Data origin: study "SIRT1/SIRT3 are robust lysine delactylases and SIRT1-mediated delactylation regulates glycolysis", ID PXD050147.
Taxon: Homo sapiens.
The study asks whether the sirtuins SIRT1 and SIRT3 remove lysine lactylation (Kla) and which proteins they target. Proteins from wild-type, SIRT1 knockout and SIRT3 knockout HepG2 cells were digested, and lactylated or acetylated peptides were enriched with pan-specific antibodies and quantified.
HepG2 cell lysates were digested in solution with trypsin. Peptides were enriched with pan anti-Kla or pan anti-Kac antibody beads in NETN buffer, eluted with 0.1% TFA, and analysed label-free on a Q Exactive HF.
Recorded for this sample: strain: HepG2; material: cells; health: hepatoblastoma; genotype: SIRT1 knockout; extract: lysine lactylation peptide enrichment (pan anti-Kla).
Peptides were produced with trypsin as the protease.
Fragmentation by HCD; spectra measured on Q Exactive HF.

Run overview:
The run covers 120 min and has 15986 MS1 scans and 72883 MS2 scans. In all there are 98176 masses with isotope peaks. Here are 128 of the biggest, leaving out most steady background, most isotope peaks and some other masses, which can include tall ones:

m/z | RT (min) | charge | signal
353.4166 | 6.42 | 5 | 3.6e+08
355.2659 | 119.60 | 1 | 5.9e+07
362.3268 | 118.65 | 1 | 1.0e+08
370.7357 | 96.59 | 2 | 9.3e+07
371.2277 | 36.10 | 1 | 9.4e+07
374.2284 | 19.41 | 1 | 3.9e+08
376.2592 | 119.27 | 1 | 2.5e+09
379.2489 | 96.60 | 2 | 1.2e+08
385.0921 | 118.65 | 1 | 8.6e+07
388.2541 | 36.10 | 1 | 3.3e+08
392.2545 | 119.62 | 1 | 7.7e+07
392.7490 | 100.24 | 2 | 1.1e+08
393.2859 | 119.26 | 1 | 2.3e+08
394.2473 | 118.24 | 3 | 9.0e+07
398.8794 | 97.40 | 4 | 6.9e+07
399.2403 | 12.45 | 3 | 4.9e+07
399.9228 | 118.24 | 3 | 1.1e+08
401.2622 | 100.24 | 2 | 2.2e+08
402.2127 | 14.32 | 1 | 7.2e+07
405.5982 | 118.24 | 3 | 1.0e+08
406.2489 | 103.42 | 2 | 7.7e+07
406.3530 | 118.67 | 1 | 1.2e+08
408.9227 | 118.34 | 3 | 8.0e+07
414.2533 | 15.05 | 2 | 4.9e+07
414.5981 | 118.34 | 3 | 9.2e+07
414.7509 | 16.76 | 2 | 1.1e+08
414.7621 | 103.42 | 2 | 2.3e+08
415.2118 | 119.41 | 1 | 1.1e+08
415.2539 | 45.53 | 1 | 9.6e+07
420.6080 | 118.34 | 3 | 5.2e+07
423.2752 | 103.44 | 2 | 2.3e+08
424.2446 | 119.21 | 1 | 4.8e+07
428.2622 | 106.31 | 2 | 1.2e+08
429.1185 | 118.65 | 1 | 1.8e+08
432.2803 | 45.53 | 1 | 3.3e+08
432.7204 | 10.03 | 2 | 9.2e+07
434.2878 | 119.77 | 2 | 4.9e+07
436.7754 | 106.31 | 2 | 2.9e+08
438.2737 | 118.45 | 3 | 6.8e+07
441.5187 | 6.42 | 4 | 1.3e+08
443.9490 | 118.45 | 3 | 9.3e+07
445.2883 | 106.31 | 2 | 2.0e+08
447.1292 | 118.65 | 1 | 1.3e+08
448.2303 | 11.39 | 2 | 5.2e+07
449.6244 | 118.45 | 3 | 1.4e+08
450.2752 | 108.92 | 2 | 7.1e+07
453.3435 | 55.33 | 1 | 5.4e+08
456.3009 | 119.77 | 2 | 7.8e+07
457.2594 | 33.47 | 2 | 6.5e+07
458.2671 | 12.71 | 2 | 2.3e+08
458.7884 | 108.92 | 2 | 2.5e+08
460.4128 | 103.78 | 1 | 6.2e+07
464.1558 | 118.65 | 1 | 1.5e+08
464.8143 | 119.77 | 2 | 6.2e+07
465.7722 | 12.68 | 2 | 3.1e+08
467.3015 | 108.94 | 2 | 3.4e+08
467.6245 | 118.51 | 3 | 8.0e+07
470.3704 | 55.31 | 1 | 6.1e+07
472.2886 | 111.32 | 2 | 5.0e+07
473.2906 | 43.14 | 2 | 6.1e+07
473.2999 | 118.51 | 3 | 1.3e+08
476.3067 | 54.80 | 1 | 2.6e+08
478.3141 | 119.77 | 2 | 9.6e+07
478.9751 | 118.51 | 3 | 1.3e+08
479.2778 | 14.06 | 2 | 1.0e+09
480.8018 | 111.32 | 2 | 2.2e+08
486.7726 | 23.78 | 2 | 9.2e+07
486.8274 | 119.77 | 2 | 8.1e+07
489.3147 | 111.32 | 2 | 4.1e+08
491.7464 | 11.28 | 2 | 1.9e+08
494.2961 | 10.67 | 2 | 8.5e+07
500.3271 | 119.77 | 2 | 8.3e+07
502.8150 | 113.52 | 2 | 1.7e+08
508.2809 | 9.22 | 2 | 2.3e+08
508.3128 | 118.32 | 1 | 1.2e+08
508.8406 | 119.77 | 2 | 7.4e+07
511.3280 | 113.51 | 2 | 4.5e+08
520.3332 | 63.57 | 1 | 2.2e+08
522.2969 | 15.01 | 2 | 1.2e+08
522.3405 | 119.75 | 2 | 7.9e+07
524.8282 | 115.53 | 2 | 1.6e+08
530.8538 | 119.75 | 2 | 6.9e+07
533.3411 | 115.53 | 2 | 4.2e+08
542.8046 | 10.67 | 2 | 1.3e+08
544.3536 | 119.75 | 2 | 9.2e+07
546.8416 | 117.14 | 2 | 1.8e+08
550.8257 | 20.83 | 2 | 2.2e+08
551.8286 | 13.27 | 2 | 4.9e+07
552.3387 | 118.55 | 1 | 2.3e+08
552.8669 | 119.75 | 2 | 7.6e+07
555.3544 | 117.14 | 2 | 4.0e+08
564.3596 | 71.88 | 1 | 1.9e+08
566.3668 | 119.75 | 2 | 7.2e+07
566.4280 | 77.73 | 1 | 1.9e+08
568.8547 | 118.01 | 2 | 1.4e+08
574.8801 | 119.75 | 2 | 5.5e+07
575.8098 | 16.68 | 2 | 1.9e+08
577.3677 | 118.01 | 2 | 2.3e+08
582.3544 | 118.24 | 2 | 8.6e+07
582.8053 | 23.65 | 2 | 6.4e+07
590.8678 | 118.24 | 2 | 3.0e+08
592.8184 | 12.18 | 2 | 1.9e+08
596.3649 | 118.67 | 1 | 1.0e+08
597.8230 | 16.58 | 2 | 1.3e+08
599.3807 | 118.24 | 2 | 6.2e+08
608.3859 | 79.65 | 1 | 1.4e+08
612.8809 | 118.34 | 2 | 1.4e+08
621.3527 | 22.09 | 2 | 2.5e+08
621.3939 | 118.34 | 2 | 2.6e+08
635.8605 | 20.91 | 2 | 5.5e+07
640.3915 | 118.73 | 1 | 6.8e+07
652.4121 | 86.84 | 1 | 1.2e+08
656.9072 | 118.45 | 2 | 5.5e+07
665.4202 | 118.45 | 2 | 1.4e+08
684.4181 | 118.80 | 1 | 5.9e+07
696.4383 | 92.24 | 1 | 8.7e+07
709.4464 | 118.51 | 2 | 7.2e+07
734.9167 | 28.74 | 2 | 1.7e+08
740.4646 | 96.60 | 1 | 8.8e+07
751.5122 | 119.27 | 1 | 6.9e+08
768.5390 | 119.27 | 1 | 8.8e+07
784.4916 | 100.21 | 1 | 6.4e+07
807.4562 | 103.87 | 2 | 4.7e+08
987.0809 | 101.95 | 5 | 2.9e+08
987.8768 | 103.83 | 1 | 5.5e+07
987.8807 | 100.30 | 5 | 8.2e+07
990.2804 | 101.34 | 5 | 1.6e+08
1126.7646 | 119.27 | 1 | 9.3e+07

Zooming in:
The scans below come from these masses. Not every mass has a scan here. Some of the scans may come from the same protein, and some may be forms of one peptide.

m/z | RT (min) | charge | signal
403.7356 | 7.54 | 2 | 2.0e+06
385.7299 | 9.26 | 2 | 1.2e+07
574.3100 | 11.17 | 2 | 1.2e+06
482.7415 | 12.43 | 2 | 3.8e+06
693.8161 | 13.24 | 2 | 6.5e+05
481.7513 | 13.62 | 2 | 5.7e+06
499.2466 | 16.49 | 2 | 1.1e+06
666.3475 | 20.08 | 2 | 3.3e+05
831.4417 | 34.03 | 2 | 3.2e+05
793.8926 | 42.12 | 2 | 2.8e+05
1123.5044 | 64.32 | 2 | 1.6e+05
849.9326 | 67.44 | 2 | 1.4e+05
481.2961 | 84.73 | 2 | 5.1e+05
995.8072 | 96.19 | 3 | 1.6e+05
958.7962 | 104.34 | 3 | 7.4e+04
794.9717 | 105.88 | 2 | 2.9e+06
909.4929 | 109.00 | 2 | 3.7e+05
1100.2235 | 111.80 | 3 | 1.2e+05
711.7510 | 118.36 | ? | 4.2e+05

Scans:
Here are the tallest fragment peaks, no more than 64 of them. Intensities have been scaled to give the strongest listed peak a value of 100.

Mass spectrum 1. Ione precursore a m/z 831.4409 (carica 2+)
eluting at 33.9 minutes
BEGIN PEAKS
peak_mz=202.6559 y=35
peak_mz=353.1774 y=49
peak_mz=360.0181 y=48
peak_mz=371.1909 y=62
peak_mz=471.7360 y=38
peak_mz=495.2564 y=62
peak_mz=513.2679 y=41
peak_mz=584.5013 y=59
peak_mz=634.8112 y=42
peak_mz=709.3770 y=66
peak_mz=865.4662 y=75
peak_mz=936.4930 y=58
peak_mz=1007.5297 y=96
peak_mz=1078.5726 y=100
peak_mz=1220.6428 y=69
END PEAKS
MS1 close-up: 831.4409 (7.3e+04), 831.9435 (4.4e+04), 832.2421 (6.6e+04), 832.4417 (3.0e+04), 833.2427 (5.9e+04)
What it could be:
1. APTTAAAAAAGVSSTK[Lactyl]SK	35%
From: Melanoma-associated antigen B2 (MAGEB2, O15479), if the peptide is right
Assignments:
  353.1774 b4-H2O+
  371.1909 b4+
  495.2564 b6-H2O+
  513.2679 b6+
  709.3770 y6+
  865.4662 y8+
  936.4930 y9+
  1007.5297 y10+
  1078.5726 y11+
  1220.6428 y13+

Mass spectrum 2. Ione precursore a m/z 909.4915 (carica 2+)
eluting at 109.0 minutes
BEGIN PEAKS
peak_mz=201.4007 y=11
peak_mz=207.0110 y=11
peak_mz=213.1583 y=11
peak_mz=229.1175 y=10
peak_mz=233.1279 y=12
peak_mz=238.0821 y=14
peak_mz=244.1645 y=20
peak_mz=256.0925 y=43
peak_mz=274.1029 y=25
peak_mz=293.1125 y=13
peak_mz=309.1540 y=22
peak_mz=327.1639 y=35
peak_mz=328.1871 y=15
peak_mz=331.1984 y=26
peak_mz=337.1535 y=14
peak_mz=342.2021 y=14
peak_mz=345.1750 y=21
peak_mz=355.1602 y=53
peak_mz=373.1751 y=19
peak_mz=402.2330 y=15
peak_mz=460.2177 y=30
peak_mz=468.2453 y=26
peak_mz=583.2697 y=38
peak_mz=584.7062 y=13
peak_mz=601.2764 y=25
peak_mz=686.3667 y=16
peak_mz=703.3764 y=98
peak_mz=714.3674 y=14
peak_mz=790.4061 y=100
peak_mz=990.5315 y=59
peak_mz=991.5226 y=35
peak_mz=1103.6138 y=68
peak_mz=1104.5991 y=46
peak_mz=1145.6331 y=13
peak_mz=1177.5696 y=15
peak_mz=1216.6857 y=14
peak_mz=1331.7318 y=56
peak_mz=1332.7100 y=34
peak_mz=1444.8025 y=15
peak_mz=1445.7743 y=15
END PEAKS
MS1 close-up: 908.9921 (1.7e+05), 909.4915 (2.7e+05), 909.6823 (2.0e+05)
What it could be:
1. EGSVLDILK[Lactyl]SPGFASPK with an M+1 precursor	90%
From: Nuclear pore complex protein Nup153 (NUP153, P49790)
Assignments:
  213.1583 internal VL
  229.1175 internal LD
  244.1645 y2+
  256.0925 b3-H2O+
  274.1029 b3+
  328.1871 internal VLD
  331.1984 y3+
  342.2021 internal LDI
  345.1750 a4+
  355.1602 b4-H2O+
  373.1751 b4+
  402.2330 y4+
  460.2177 internal PGFAS
  468.2453 b5-H2O+
  583.2697 b6-H2O+
  601.2764 b6+
  686.3667 a7+
  703.3764 y7+
  714.3674 b7+
  790.4061 y8+
  990.5315 y9+
  1103.6138 y10+
  1216.6857 y11+
  1331.7318 y12+
  1444.8025 y13+

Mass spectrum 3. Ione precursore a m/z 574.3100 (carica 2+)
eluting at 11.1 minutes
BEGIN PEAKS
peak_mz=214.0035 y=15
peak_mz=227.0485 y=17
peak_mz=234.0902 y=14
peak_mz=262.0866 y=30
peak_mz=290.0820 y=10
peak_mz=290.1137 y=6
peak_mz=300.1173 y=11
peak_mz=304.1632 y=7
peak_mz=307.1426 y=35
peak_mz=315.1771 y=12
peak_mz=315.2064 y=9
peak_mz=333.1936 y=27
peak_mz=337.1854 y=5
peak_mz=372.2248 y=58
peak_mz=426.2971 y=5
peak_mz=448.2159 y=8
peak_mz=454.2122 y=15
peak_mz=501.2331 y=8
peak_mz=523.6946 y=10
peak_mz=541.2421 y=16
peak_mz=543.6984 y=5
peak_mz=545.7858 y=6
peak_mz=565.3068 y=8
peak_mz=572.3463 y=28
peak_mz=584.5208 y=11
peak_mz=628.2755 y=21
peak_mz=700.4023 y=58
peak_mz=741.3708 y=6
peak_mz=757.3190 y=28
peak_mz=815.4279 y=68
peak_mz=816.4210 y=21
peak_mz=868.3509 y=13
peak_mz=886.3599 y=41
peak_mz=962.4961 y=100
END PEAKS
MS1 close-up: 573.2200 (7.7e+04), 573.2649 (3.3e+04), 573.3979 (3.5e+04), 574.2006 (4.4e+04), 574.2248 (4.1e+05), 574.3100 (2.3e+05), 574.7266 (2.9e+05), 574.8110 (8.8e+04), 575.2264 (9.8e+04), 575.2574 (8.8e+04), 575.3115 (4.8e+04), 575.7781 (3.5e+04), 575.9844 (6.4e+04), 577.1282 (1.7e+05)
What it could be:
1. GKFDGAK[Lactyl]GPAK	75%
From: High mobility group protein B3 (HMGB3, O15347), if the peptide is right
Assignments:
  315.2064 y3+
  333.1936 b3+
  372.2248 y4+
  448.2159 b4+
  565.3068 precursor-H2O++
  572.3463 y5+
  700.4023 y7+
  815.4279 y8+
  962.4961 y9+

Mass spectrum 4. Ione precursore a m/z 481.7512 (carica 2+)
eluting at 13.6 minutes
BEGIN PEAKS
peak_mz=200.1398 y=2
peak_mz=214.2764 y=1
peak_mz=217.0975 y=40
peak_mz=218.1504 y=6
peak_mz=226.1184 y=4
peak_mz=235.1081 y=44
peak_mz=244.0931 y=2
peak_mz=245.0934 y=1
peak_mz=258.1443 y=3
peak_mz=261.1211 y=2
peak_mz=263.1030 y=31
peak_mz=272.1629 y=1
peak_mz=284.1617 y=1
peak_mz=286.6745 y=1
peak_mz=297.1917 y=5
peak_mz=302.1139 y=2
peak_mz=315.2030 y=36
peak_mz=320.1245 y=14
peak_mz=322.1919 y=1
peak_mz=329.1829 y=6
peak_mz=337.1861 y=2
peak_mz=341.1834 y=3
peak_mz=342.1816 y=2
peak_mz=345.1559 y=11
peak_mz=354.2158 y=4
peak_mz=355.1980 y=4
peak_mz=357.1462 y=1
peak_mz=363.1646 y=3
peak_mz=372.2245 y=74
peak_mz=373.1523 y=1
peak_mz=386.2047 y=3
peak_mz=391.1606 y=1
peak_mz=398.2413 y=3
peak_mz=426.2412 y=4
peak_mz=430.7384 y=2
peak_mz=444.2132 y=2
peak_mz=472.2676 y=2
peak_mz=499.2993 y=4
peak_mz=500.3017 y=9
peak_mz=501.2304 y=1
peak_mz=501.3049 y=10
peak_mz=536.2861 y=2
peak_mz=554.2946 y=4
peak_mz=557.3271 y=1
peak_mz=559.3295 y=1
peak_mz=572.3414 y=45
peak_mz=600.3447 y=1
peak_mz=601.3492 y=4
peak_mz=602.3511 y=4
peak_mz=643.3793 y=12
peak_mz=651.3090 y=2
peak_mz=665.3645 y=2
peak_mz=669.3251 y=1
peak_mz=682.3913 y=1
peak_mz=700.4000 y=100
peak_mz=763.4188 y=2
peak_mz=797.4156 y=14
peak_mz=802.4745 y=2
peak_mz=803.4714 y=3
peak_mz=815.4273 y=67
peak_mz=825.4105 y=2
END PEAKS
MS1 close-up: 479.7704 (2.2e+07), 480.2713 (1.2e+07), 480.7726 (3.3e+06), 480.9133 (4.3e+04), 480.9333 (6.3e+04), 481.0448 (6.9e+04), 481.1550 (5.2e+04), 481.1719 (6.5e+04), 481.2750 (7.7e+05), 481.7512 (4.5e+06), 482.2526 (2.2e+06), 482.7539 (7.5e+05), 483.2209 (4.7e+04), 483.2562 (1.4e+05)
What it could be:
1. FDGAK[Lactyl]GPAK	75%
From: High mobility group protein B3 (HMGB3, O15347), if the peptide is right
Assignments:
  200.1398 y2-H2O+
  218.1504 y2+
  226.1184 internal GPA
  235.1081 a2+
  244.0931 internal DGA
  245.0934 b2-H2O+
  258.1443 internal K[Lactyl]G
  263.1030 b2+
  272.1629 internal AK[Lactyl]
  286.6745 y5++
  297.1917 y3-H2O+
  302.1139 b3-H2O+
  315.2030 y3+
  320.1245 b3+
  322.1919 y6++
  329.1829 internal GAK[Lactyl]
  354.2158 y4-H2O+
  355.1980 y4-NH3+
  363.1646 a4+
  372.2245 y4+
  373.1523 b4-H2O+
  386.2047 internal GAK[Lactyl]G
  391.1606 b4+
  444.2132 internal DGAK[Lactyl]
  572.3414 y5+
  643.3793 y6+
  700.4000 y7+
  797.4156 y8-H2O+
  815.4273 y8+

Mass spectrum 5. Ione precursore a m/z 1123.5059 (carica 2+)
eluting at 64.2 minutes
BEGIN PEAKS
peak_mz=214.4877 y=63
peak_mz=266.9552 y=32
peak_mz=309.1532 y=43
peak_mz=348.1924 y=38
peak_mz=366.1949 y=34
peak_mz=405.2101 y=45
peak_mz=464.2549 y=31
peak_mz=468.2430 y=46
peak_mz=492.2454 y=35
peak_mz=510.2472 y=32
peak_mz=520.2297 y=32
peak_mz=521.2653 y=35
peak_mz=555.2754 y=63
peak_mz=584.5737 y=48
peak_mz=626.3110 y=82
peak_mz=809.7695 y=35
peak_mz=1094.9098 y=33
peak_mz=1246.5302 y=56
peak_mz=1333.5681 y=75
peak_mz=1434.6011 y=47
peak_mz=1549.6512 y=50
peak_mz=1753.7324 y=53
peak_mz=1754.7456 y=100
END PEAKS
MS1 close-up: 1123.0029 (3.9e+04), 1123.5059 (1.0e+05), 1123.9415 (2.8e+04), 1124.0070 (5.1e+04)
What it could be:
1. SGFK[Lactyl]GFDTSSSSSNSAASSSFK with an M+1 precursor	40%
From: Nuclear pore complex protein Nup153 (NUP153, P49790), if the peptide is right
Assignments:
  348.1924 internal FK[Lactyl]
  405.2101 internal GFK[Lactyl]
  468.2430 y4+
  492.2454 b4+
  555.2754 y5+
  626.3110 y6+
  1246.5302 y13+
  1333.5681 y14+
  1434.6011 y15+
  1549.6512 y16+
  1753.7324 y18+
  1754.7456 y18+ isotope

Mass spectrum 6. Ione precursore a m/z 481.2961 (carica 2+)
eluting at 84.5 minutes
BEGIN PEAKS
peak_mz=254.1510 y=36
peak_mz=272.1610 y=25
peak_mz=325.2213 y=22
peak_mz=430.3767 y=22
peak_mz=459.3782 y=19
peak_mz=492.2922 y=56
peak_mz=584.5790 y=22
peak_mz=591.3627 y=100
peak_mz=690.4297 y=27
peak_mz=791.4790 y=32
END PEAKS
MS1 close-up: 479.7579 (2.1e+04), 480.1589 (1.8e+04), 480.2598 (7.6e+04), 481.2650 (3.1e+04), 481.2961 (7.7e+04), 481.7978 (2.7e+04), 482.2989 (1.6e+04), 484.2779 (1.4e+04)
What it could be:
1. GLTVVVAFR	99%
From: Farnesyl pyrophosphate synthase (FDPS, P14324)
Assignments:
  254.1510 b3-H2O+
  272.1610 b3+
  492.2922 y4+
  591.3627 y5+
  690.4297 y6+
  791.4790 y7+

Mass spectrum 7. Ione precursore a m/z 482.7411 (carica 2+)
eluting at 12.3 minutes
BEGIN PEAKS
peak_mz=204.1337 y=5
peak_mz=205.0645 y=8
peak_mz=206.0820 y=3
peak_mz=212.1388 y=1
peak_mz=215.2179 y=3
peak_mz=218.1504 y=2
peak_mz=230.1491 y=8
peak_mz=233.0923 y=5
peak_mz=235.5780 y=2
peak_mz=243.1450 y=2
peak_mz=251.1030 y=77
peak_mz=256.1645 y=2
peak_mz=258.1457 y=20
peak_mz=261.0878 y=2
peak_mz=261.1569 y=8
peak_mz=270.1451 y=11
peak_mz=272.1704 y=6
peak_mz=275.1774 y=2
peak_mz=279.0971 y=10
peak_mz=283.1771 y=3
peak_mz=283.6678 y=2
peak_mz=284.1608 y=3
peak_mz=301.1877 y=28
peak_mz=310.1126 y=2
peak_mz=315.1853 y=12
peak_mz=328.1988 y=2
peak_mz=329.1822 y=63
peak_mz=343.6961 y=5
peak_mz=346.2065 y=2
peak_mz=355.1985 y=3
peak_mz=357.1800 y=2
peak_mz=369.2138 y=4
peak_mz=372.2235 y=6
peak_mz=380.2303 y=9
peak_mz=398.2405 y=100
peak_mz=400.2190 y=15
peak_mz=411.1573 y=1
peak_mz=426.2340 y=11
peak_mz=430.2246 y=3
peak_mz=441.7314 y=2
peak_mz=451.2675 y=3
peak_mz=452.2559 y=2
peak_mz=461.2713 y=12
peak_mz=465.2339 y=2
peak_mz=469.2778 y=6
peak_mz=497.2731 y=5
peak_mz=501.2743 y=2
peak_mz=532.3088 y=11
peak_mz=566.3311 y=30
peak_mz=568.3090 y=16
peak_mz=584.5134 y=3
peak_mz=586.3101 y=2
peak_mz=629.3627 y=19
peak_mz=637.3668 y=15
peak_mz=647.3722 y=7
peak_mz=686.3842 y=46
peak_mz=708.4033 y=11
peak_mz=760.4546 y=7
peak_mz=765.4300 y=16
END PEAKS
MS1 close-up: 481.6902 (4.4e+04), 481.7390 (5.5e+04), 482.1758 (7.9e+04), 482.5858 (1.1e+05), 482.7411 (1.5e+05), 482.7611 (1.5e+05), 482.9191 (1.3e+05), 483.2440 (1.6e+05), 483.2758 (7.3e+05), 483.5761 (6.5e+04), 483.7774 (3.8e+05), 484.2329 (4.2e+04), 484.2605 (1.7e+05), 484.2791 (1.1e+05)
What it could be:
1. DYGPAK[Lactyl]GGK	75%
From: High mobility group protein B3 (HMGB3, O15347), if the peptide is right
Assignments:
  204.1337 y2+
  243.1450 y3-H2O+
  251.1030 a2+
  258.1457 y5-NH3++
  261.0878 b2-H2O+
  261.1569 y3+
  279.0971 b2+
  315.1853 y6++
  329.1822 internal AK[Lactyl]G
  343.6961 y7++
  369.2138 internal PAK[Lactyl]
  426.2340 internal GPAK[Lactyl]
  461.2713 y4+
  532.3088 y5+
  629.3627 y6+
  686.3842 y7+

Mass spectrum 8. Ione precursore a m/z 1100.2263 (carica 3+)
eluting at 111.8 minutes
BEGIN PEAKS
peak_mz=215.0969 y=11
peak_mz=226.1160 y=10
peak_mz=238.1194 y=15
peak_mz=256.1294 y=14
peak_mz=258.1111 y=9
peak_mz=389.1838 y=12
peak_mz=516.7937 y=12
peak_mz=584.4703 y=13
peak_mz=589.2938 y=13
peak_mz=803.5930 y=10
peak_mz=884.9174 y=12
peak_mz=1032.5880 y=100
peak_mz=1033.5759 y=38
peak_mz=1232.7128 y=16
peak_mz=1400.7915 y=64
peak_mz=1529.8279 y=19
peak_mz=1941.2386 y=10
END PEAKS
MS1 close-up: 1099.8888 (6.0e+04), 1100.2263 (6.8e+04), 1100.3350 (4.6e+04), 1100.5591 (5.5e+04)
What it could be:
1. K[Lactyl]EEM[Oxidation]PATKGGFSFGNVEPASLPSASVFVLGR with an M+1 precursor	20%
2. KEEM[Oxidation]PATK[Lactyl]GGFSFGNVEPASLPSASVFVLGR with an M+1 precursor	15%
The doubt is over which residue is modified.
From: Nuclear pore complex protein Nup153 (NUP153, P49790), if the peptide is right
Assignments (best match):
  238.1194 internal PAS-H2O
  256.1294 internal PAS
  516.7937 y10++
  884.9174 b16++
  1032.5880 y10+
  1232.7128 y12+
  1400.7915 y14+
  1529.8279 y15+

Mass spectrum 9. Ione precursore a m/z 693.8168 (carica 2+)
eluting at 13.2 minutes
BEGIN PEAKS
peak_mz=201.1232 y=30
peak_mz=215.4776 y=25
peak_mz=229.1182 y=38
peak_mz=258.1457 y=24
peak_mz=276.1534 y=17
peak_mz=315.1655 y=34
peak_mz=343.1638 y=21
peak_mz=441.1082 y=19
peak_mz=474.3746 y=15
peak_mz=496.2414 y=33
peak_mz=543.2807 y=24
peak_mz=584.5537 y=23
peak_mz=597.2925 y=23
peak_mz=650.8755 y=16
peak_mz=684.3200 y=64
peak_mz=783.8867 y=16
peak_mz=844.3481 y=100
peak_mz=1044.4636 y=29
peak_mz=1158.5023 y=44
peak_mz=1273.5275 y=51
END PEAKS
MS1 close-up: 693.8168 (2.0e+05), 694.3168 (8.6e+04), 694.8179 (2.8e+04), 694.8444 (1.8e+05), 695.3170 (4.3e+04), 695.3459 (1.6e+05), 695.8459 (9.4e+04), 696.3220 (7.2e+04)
What it could be:
1. IDNK[Lactyl]C[Carbamidomethyl]STGYEK	75%
From: Nuclear pore complex protein Nup153 (NUP153, P49790), if the peptide is right
Assignments:
  201.1232 a2+
  229.1182 b2+
  258.1457 y2-H2O+
  276.1534 y2+
  315.1655 a3+
  343.1638 b3+
  496.2414 y4+
  543.2807 b4+
  597.2925 y5+
  684.3200 y6+
  844.3481 y7+
  1044.4636 y8+
  1158.5023 y9+
  1273.5275 y10+

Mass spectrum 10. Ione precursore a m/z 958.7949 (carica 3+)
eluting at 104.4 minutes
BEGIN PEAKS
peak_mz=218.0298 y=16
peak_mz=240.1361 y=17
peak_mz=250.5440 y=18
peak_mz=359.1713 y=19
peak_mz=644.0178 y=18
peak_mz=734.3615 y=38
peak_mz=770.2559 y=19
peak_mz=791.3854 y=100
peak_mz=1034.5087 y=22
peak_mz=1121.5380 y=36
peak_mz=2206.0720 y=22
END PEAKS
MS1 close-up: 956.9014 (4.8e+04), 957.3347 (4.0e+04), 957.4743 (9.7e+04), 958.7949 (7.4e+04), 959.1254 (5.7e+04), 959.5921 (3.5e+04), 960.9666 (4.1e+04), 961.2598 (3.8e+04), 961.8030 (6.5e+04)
What it could be:
1. ESGFSYPNFSLPAANGLSSGVGGGGGK[Lactyl]MR with an M+1 precursor	35%
From: Nuclear pore complex protein Nup153 (NUP153, P49790), if the peptide is right
Assignments:
  240.1361 internal PAA
  359.1713 y7-NH3++
  734.3615 y7+
  791.3854 y8+
  1034.5087 y11+
  1121.5380 y12+

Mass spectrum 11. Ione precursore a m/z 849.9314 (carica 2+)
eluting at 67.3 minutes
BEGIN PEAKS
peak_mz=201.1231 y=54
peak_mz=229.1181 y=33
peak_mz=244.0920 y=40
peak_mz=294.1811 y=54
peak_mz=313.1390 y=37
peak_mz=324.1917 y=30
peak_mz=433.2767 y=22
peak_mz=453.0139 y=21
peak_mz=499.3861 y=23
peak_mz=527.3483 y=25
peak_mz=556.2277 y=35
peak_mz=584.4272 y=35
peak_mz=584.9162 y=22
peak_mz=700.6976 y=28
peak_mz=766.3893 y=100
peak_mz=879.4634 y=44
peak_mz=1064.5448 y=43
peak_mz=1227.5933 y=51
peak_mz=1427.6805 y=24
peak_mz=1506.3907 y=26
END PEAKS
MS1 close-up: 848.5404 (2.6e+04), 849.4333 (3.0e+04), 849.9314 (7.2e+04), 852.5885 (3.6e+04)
What it could be:
1. EVLEYNAIGGK[Lactyl]YNR with an M+1 precursor	40%
From: Farnesyl pyrophosphate synthase (FDPS, P14324), if the peptide is right
Assignments:
  201.1231 a2+
  229.1181 b2+
  324.1917 b3-H2O+
  766.3893 y6+
  879.4634 y7+
  1064.5448 y9+
  1227.5933 y10+

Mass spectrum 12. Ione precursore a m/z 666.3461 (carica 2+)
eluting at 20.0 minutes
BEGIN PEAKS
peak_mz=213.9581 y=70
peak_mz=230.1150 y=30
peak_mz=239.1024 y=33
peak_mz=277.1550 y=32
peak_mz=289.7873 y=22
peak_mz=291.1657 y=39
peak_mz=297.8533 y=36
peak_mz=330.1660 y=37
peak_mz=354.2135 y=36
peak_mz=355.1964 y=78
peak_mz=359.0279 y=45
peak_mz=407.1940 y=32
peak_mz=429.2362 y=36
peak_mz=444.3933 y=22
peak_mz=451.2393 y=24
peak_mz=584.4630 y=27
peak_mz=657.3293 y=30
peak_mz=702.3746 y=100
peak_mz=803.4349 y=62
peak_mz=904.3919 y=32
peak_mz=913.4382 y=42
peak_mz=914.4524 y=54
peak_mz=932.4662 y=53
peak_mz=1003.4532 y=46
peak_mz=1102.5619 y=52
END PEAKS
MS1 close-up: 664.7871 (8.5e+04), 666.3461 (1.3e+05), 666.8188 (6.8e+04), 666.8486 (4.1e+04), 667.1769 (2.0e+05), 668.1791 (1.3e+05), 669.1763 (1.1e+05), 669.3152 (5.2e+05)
What it could be:
1. QTGIETPNK[Lactyl]SGK	40%
From: Nuclear pore complex protein Nup153 (NUP153, P49790), if the peptide is right
Assignments:
  230.1150 b2+
  291.1657 y3+
  657.3293 precursor-H2O++
  702.3746 y6+
  803.4349 y7+
  914.4524 y8-H2O+
  932.4662 y8+
  1102.5619 y10+

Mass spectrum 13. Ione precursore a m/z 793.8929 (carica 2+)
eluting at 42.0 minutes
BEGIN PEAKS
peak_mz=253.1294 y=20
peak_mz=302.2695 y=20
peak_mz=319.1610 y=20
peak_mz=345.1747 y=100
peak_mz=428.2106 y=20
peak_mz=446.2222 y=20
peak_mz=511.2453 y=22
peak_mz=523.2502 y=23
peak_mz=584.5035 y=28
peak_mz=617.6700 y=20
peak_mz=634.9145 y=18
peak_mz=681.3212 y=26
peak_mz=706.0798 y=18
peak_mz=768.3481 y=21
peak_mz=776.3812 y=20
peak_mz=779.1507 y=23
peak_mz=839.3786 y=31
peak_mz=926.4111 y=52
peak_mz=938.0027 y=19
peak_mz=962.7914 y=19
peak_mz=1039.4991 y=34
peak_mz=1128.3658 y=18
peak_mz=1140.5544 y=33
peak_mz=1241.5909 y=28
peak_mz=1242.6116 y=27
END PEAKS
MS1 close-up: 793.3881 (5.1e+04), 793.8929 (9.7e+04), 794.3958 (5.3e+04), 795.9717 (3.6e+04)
What it could be:
1. SGK[Lactyl]TTLSASGTGFGDK with an M+1 precursor	90%
From: Nuclear pore complex protein Nup153 (NUP153, P49790)
Assignments:
  319.1610 y3+
  345.1747 b3+
  428.2106 b4-H2O+
  446.2222 b4+
  511.2453 y11-H2O++
  523.2502 y5+
  681.3212 y7+
  768.3481 y8+
  839.3786 y9+
  926.4111 y10+
  1039.4991 y11+
  1140.5544 y12+
  1241.5909 y13+

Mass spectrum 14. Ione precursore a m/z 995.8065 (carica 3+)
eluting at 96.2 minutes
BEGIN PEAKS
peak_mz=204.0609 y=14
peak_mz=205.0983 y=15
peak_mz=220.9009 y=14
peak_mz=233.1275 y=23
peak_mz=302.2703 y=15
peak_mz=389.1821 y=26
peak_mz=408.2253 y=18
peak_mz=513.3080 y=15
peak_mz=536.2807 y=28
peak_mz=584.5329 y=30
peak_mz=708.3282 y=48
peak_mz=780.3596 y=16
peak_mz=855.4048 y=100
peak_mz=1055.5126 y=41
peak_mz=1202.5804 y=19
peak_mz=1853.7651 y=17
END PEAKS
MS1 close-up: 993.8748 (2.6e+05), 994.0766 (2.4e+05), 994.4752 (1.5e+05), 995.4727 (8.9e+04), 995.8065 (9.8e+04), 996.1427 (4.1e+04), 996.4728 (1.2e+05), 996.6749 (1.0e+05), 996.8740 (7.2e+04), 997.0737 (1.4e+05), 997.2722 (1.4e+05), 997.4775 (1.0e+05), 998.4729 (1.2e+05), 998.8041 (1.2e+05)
What it could be:
1. FGVSSSSSGPSQTLTSTGNFK[Lactyl]FGDQGGFK with an M+1 precursor	40%
From: Nuclear pore complex protein Nup153 (NUP153, P49790), if the peptide is right
Assignments:
  205.0983 b2+
  408.2253 y4+
  536.2807 y5+
  708.3282 y7+
  855.4048 y8+
  1055.5126 y9+
  1202.5804 y10+

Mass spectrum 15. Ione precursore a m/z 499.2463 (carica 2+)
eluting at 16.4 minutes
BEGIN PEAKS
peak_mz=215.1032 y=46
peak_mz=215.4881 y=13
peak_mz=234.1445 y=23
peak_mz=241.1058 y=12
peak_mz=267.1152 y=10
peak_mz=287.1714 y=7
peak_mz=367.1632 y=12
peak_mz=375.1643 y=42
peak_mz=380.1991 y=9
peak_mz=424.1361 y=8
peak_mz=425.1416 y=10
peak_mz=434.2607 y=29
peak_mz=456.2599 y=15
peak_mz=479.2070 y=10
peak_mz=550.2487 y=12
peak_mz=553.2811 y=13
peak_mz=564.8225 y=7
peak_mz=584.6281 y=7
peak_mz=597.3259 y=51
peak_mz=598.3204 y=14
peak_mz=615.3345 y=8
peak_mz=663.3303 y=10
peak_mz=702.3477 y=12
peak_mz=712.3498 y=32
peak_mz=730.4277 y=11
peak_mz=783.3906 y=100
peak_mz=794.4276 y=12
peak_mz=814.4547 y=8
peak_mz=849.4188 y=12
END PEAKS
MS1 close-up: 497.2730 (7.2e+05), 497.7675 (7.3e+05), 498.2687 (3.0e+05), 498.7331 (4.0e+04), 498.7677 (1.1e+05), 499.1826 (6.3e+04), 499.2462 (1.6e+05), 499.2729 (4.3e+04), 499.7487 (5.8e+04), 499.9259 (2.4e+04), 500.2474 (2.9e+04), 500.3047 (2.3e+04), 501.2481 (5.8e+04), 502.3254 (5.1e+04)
What it could be:
1. DVADYK[Lactyl]SK	75%
From: High mobility group protein B3 (HMGB3, O15347), if the peptide is right
Assignments:
  215.1032 b2+
  234.1445 y2+
  434.2607 y3+
  550.2487 internal ADYK[Lactyl]
  597.3259 y4+
  712.3498 y5+
  783.3906 y6+

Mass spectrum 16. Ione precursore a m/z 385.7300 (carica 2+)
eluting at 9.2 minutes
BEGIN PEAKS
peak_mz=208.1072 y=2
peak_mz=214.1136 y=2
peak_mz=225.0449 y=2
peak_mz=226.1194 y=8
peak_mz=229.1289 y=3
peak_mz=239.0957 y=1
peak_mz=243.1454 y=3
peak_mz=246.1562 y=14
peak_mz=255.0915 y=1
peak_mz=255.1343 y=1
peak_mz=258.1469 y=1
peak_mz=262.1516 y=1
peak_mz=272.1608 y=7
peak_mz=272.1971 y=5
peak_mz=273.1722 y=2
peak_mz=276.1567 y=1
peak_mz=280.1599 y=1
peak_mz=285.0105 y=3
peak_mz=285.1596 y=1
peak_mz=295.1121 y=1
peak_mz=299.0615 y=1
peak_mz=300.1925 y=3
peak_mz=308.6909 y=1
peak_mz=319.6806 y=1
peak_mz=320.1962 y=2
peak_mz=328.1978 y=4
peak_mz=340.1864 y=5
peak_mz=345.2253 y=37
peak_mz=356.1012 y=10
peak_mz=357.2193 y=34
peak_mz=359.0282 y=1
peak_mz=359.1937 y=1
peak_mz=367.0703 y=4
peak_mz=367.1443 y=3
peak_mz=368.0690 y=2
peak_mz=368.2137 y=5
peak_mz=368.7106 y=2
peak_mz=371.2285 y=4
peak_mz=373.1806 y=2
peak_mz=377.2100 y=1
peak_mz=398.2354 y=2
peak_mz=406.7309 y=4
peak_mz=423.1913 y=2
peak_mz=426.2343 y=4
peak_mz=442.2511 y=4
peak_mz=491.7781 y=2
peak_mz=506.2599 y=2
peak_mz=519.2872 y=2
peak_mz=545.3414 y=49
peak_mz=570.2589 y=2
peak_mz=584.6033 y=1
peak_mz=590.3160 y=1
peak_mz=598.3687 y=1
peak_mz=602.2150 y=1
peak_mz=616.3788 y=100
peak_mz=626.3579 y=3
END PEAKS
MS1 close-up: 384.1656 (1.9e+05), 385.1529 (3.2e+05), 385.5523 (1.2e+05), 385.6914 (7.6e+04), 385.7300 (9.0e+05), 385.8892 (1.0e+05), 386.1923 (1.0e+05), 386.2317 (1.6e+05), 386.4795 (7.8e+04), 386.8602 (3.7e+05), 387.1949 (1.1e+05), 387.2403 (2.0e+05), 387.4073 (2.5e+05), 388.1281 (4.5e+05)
What it could be:
1. GPAK[Lactyl]VAR	75%
From: High mobility group protein B3 (HMGB3, O15347), if the peptide is right
Assignments:
  208.1072 b3-H2O+
  226.1194 b3+
  229.1289 y2-NH3+
  246.1562 y2+
  272.1608 internal AK[Lactyl]
  272.1971 internal K[Lactyl]V-CO
  273.1722 y4++
  300.1925 internal K[Lactyl]V
  308.6909 y5++
  328.1978 y3-NH3+
  345.2253 y3+
  357.2193 y6++
  371.2285 internal AK[Lactyl]V
  426.2343 b4+
  545.3414 y4+
  616.3788 y5+

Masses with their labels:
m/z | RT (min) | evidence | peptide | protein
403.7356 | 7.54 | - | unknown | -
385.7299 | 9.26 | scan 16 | GPAK[Lactyl]VAR (uncertain) | HMGB3, if the peptide is right
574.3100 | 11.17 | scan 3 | GKFDGAK[Lactyl]GPAK (uncertain) | HMGB3, if the peptide is right
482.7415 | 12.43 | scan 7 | DYGPAK[Lactyl]GGK (uncertain) | HMGB3, if the peptide is right
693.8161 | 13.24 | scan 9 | IDNK[Lactyl]C[Carbamidomethyl]STGYEK (uncertain) | NUP153, if the peptide is right
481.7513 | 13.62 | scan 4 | FDGAK[Lactyl]GPAK (uncertain) | HMGB3, if the peptide is right
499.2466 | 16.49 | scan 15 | DVADYK[Lactyl]SK (uncertain) | HMGB3, if the peptide is right
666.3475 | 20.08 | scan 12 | QTGIETPNK[Lactyl]SGK (only a guess) | NUP153, if the peptide is right
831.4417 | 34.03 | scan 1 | APTTAAAAAAGVSSTK[Lactyl]SK (only a guess) | MAGEB2, if the peptide is right
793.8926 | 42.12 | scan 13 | SGK[Lactyl]TTLSASGTGFGDK with an M+1 precursor | NUP153
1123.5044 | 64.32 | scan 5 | SGFK[Lactyl]GFDTSSSSSNSAASSSFK with an M+1 precursor (only a guess) | NUP153, if the peptide is right
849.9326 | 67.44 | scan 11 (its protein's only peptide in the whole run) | EVLEYNAIGGK[Lactyl]YNR with an M+1 precursor (only a guess) | FDPS, if the peptide is right (rests on one peptide)
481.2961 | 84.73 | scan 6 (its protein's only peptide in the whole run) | GLTVVVAFR | FDPS (rests on one peptide)
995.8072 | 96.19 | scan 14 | FGVSSSSSGPSQTLTSTGNFK[Lactyl]FGDQGGFK with an M+1 precursor (only a guess) | NUP153, if the peptide is right
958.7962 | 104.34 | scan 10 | ESGFSYPNFSLPAANGLSSGVGGGGGK[Lactyl]MR with an M+1 precursor (only a guess) | NUP153, if the peptide is right
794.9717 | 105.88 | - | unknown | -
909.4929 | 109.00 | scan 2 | EGSVLDILK[Lactyl]SPGFASPK with an M+1 precursor | NUP153
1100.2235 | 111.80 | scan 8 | K[Lactyl]EEM[Oxidation]PATKGGFSFGNVEPASLPSASVFVLGR with an M+1 precursor (only a guess) | NUP153, if the peptide is right
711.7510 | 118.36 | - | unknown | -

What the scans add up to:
- Scans 2 and 13: 2 peptides of Nuclear pore complex protein Nup153 (NUP153, P49790). These scans cover residues 605-621 and 703-718 of its 1475 residues. Scans 5, 8, 9, 10, 12 and 14 may belong here too.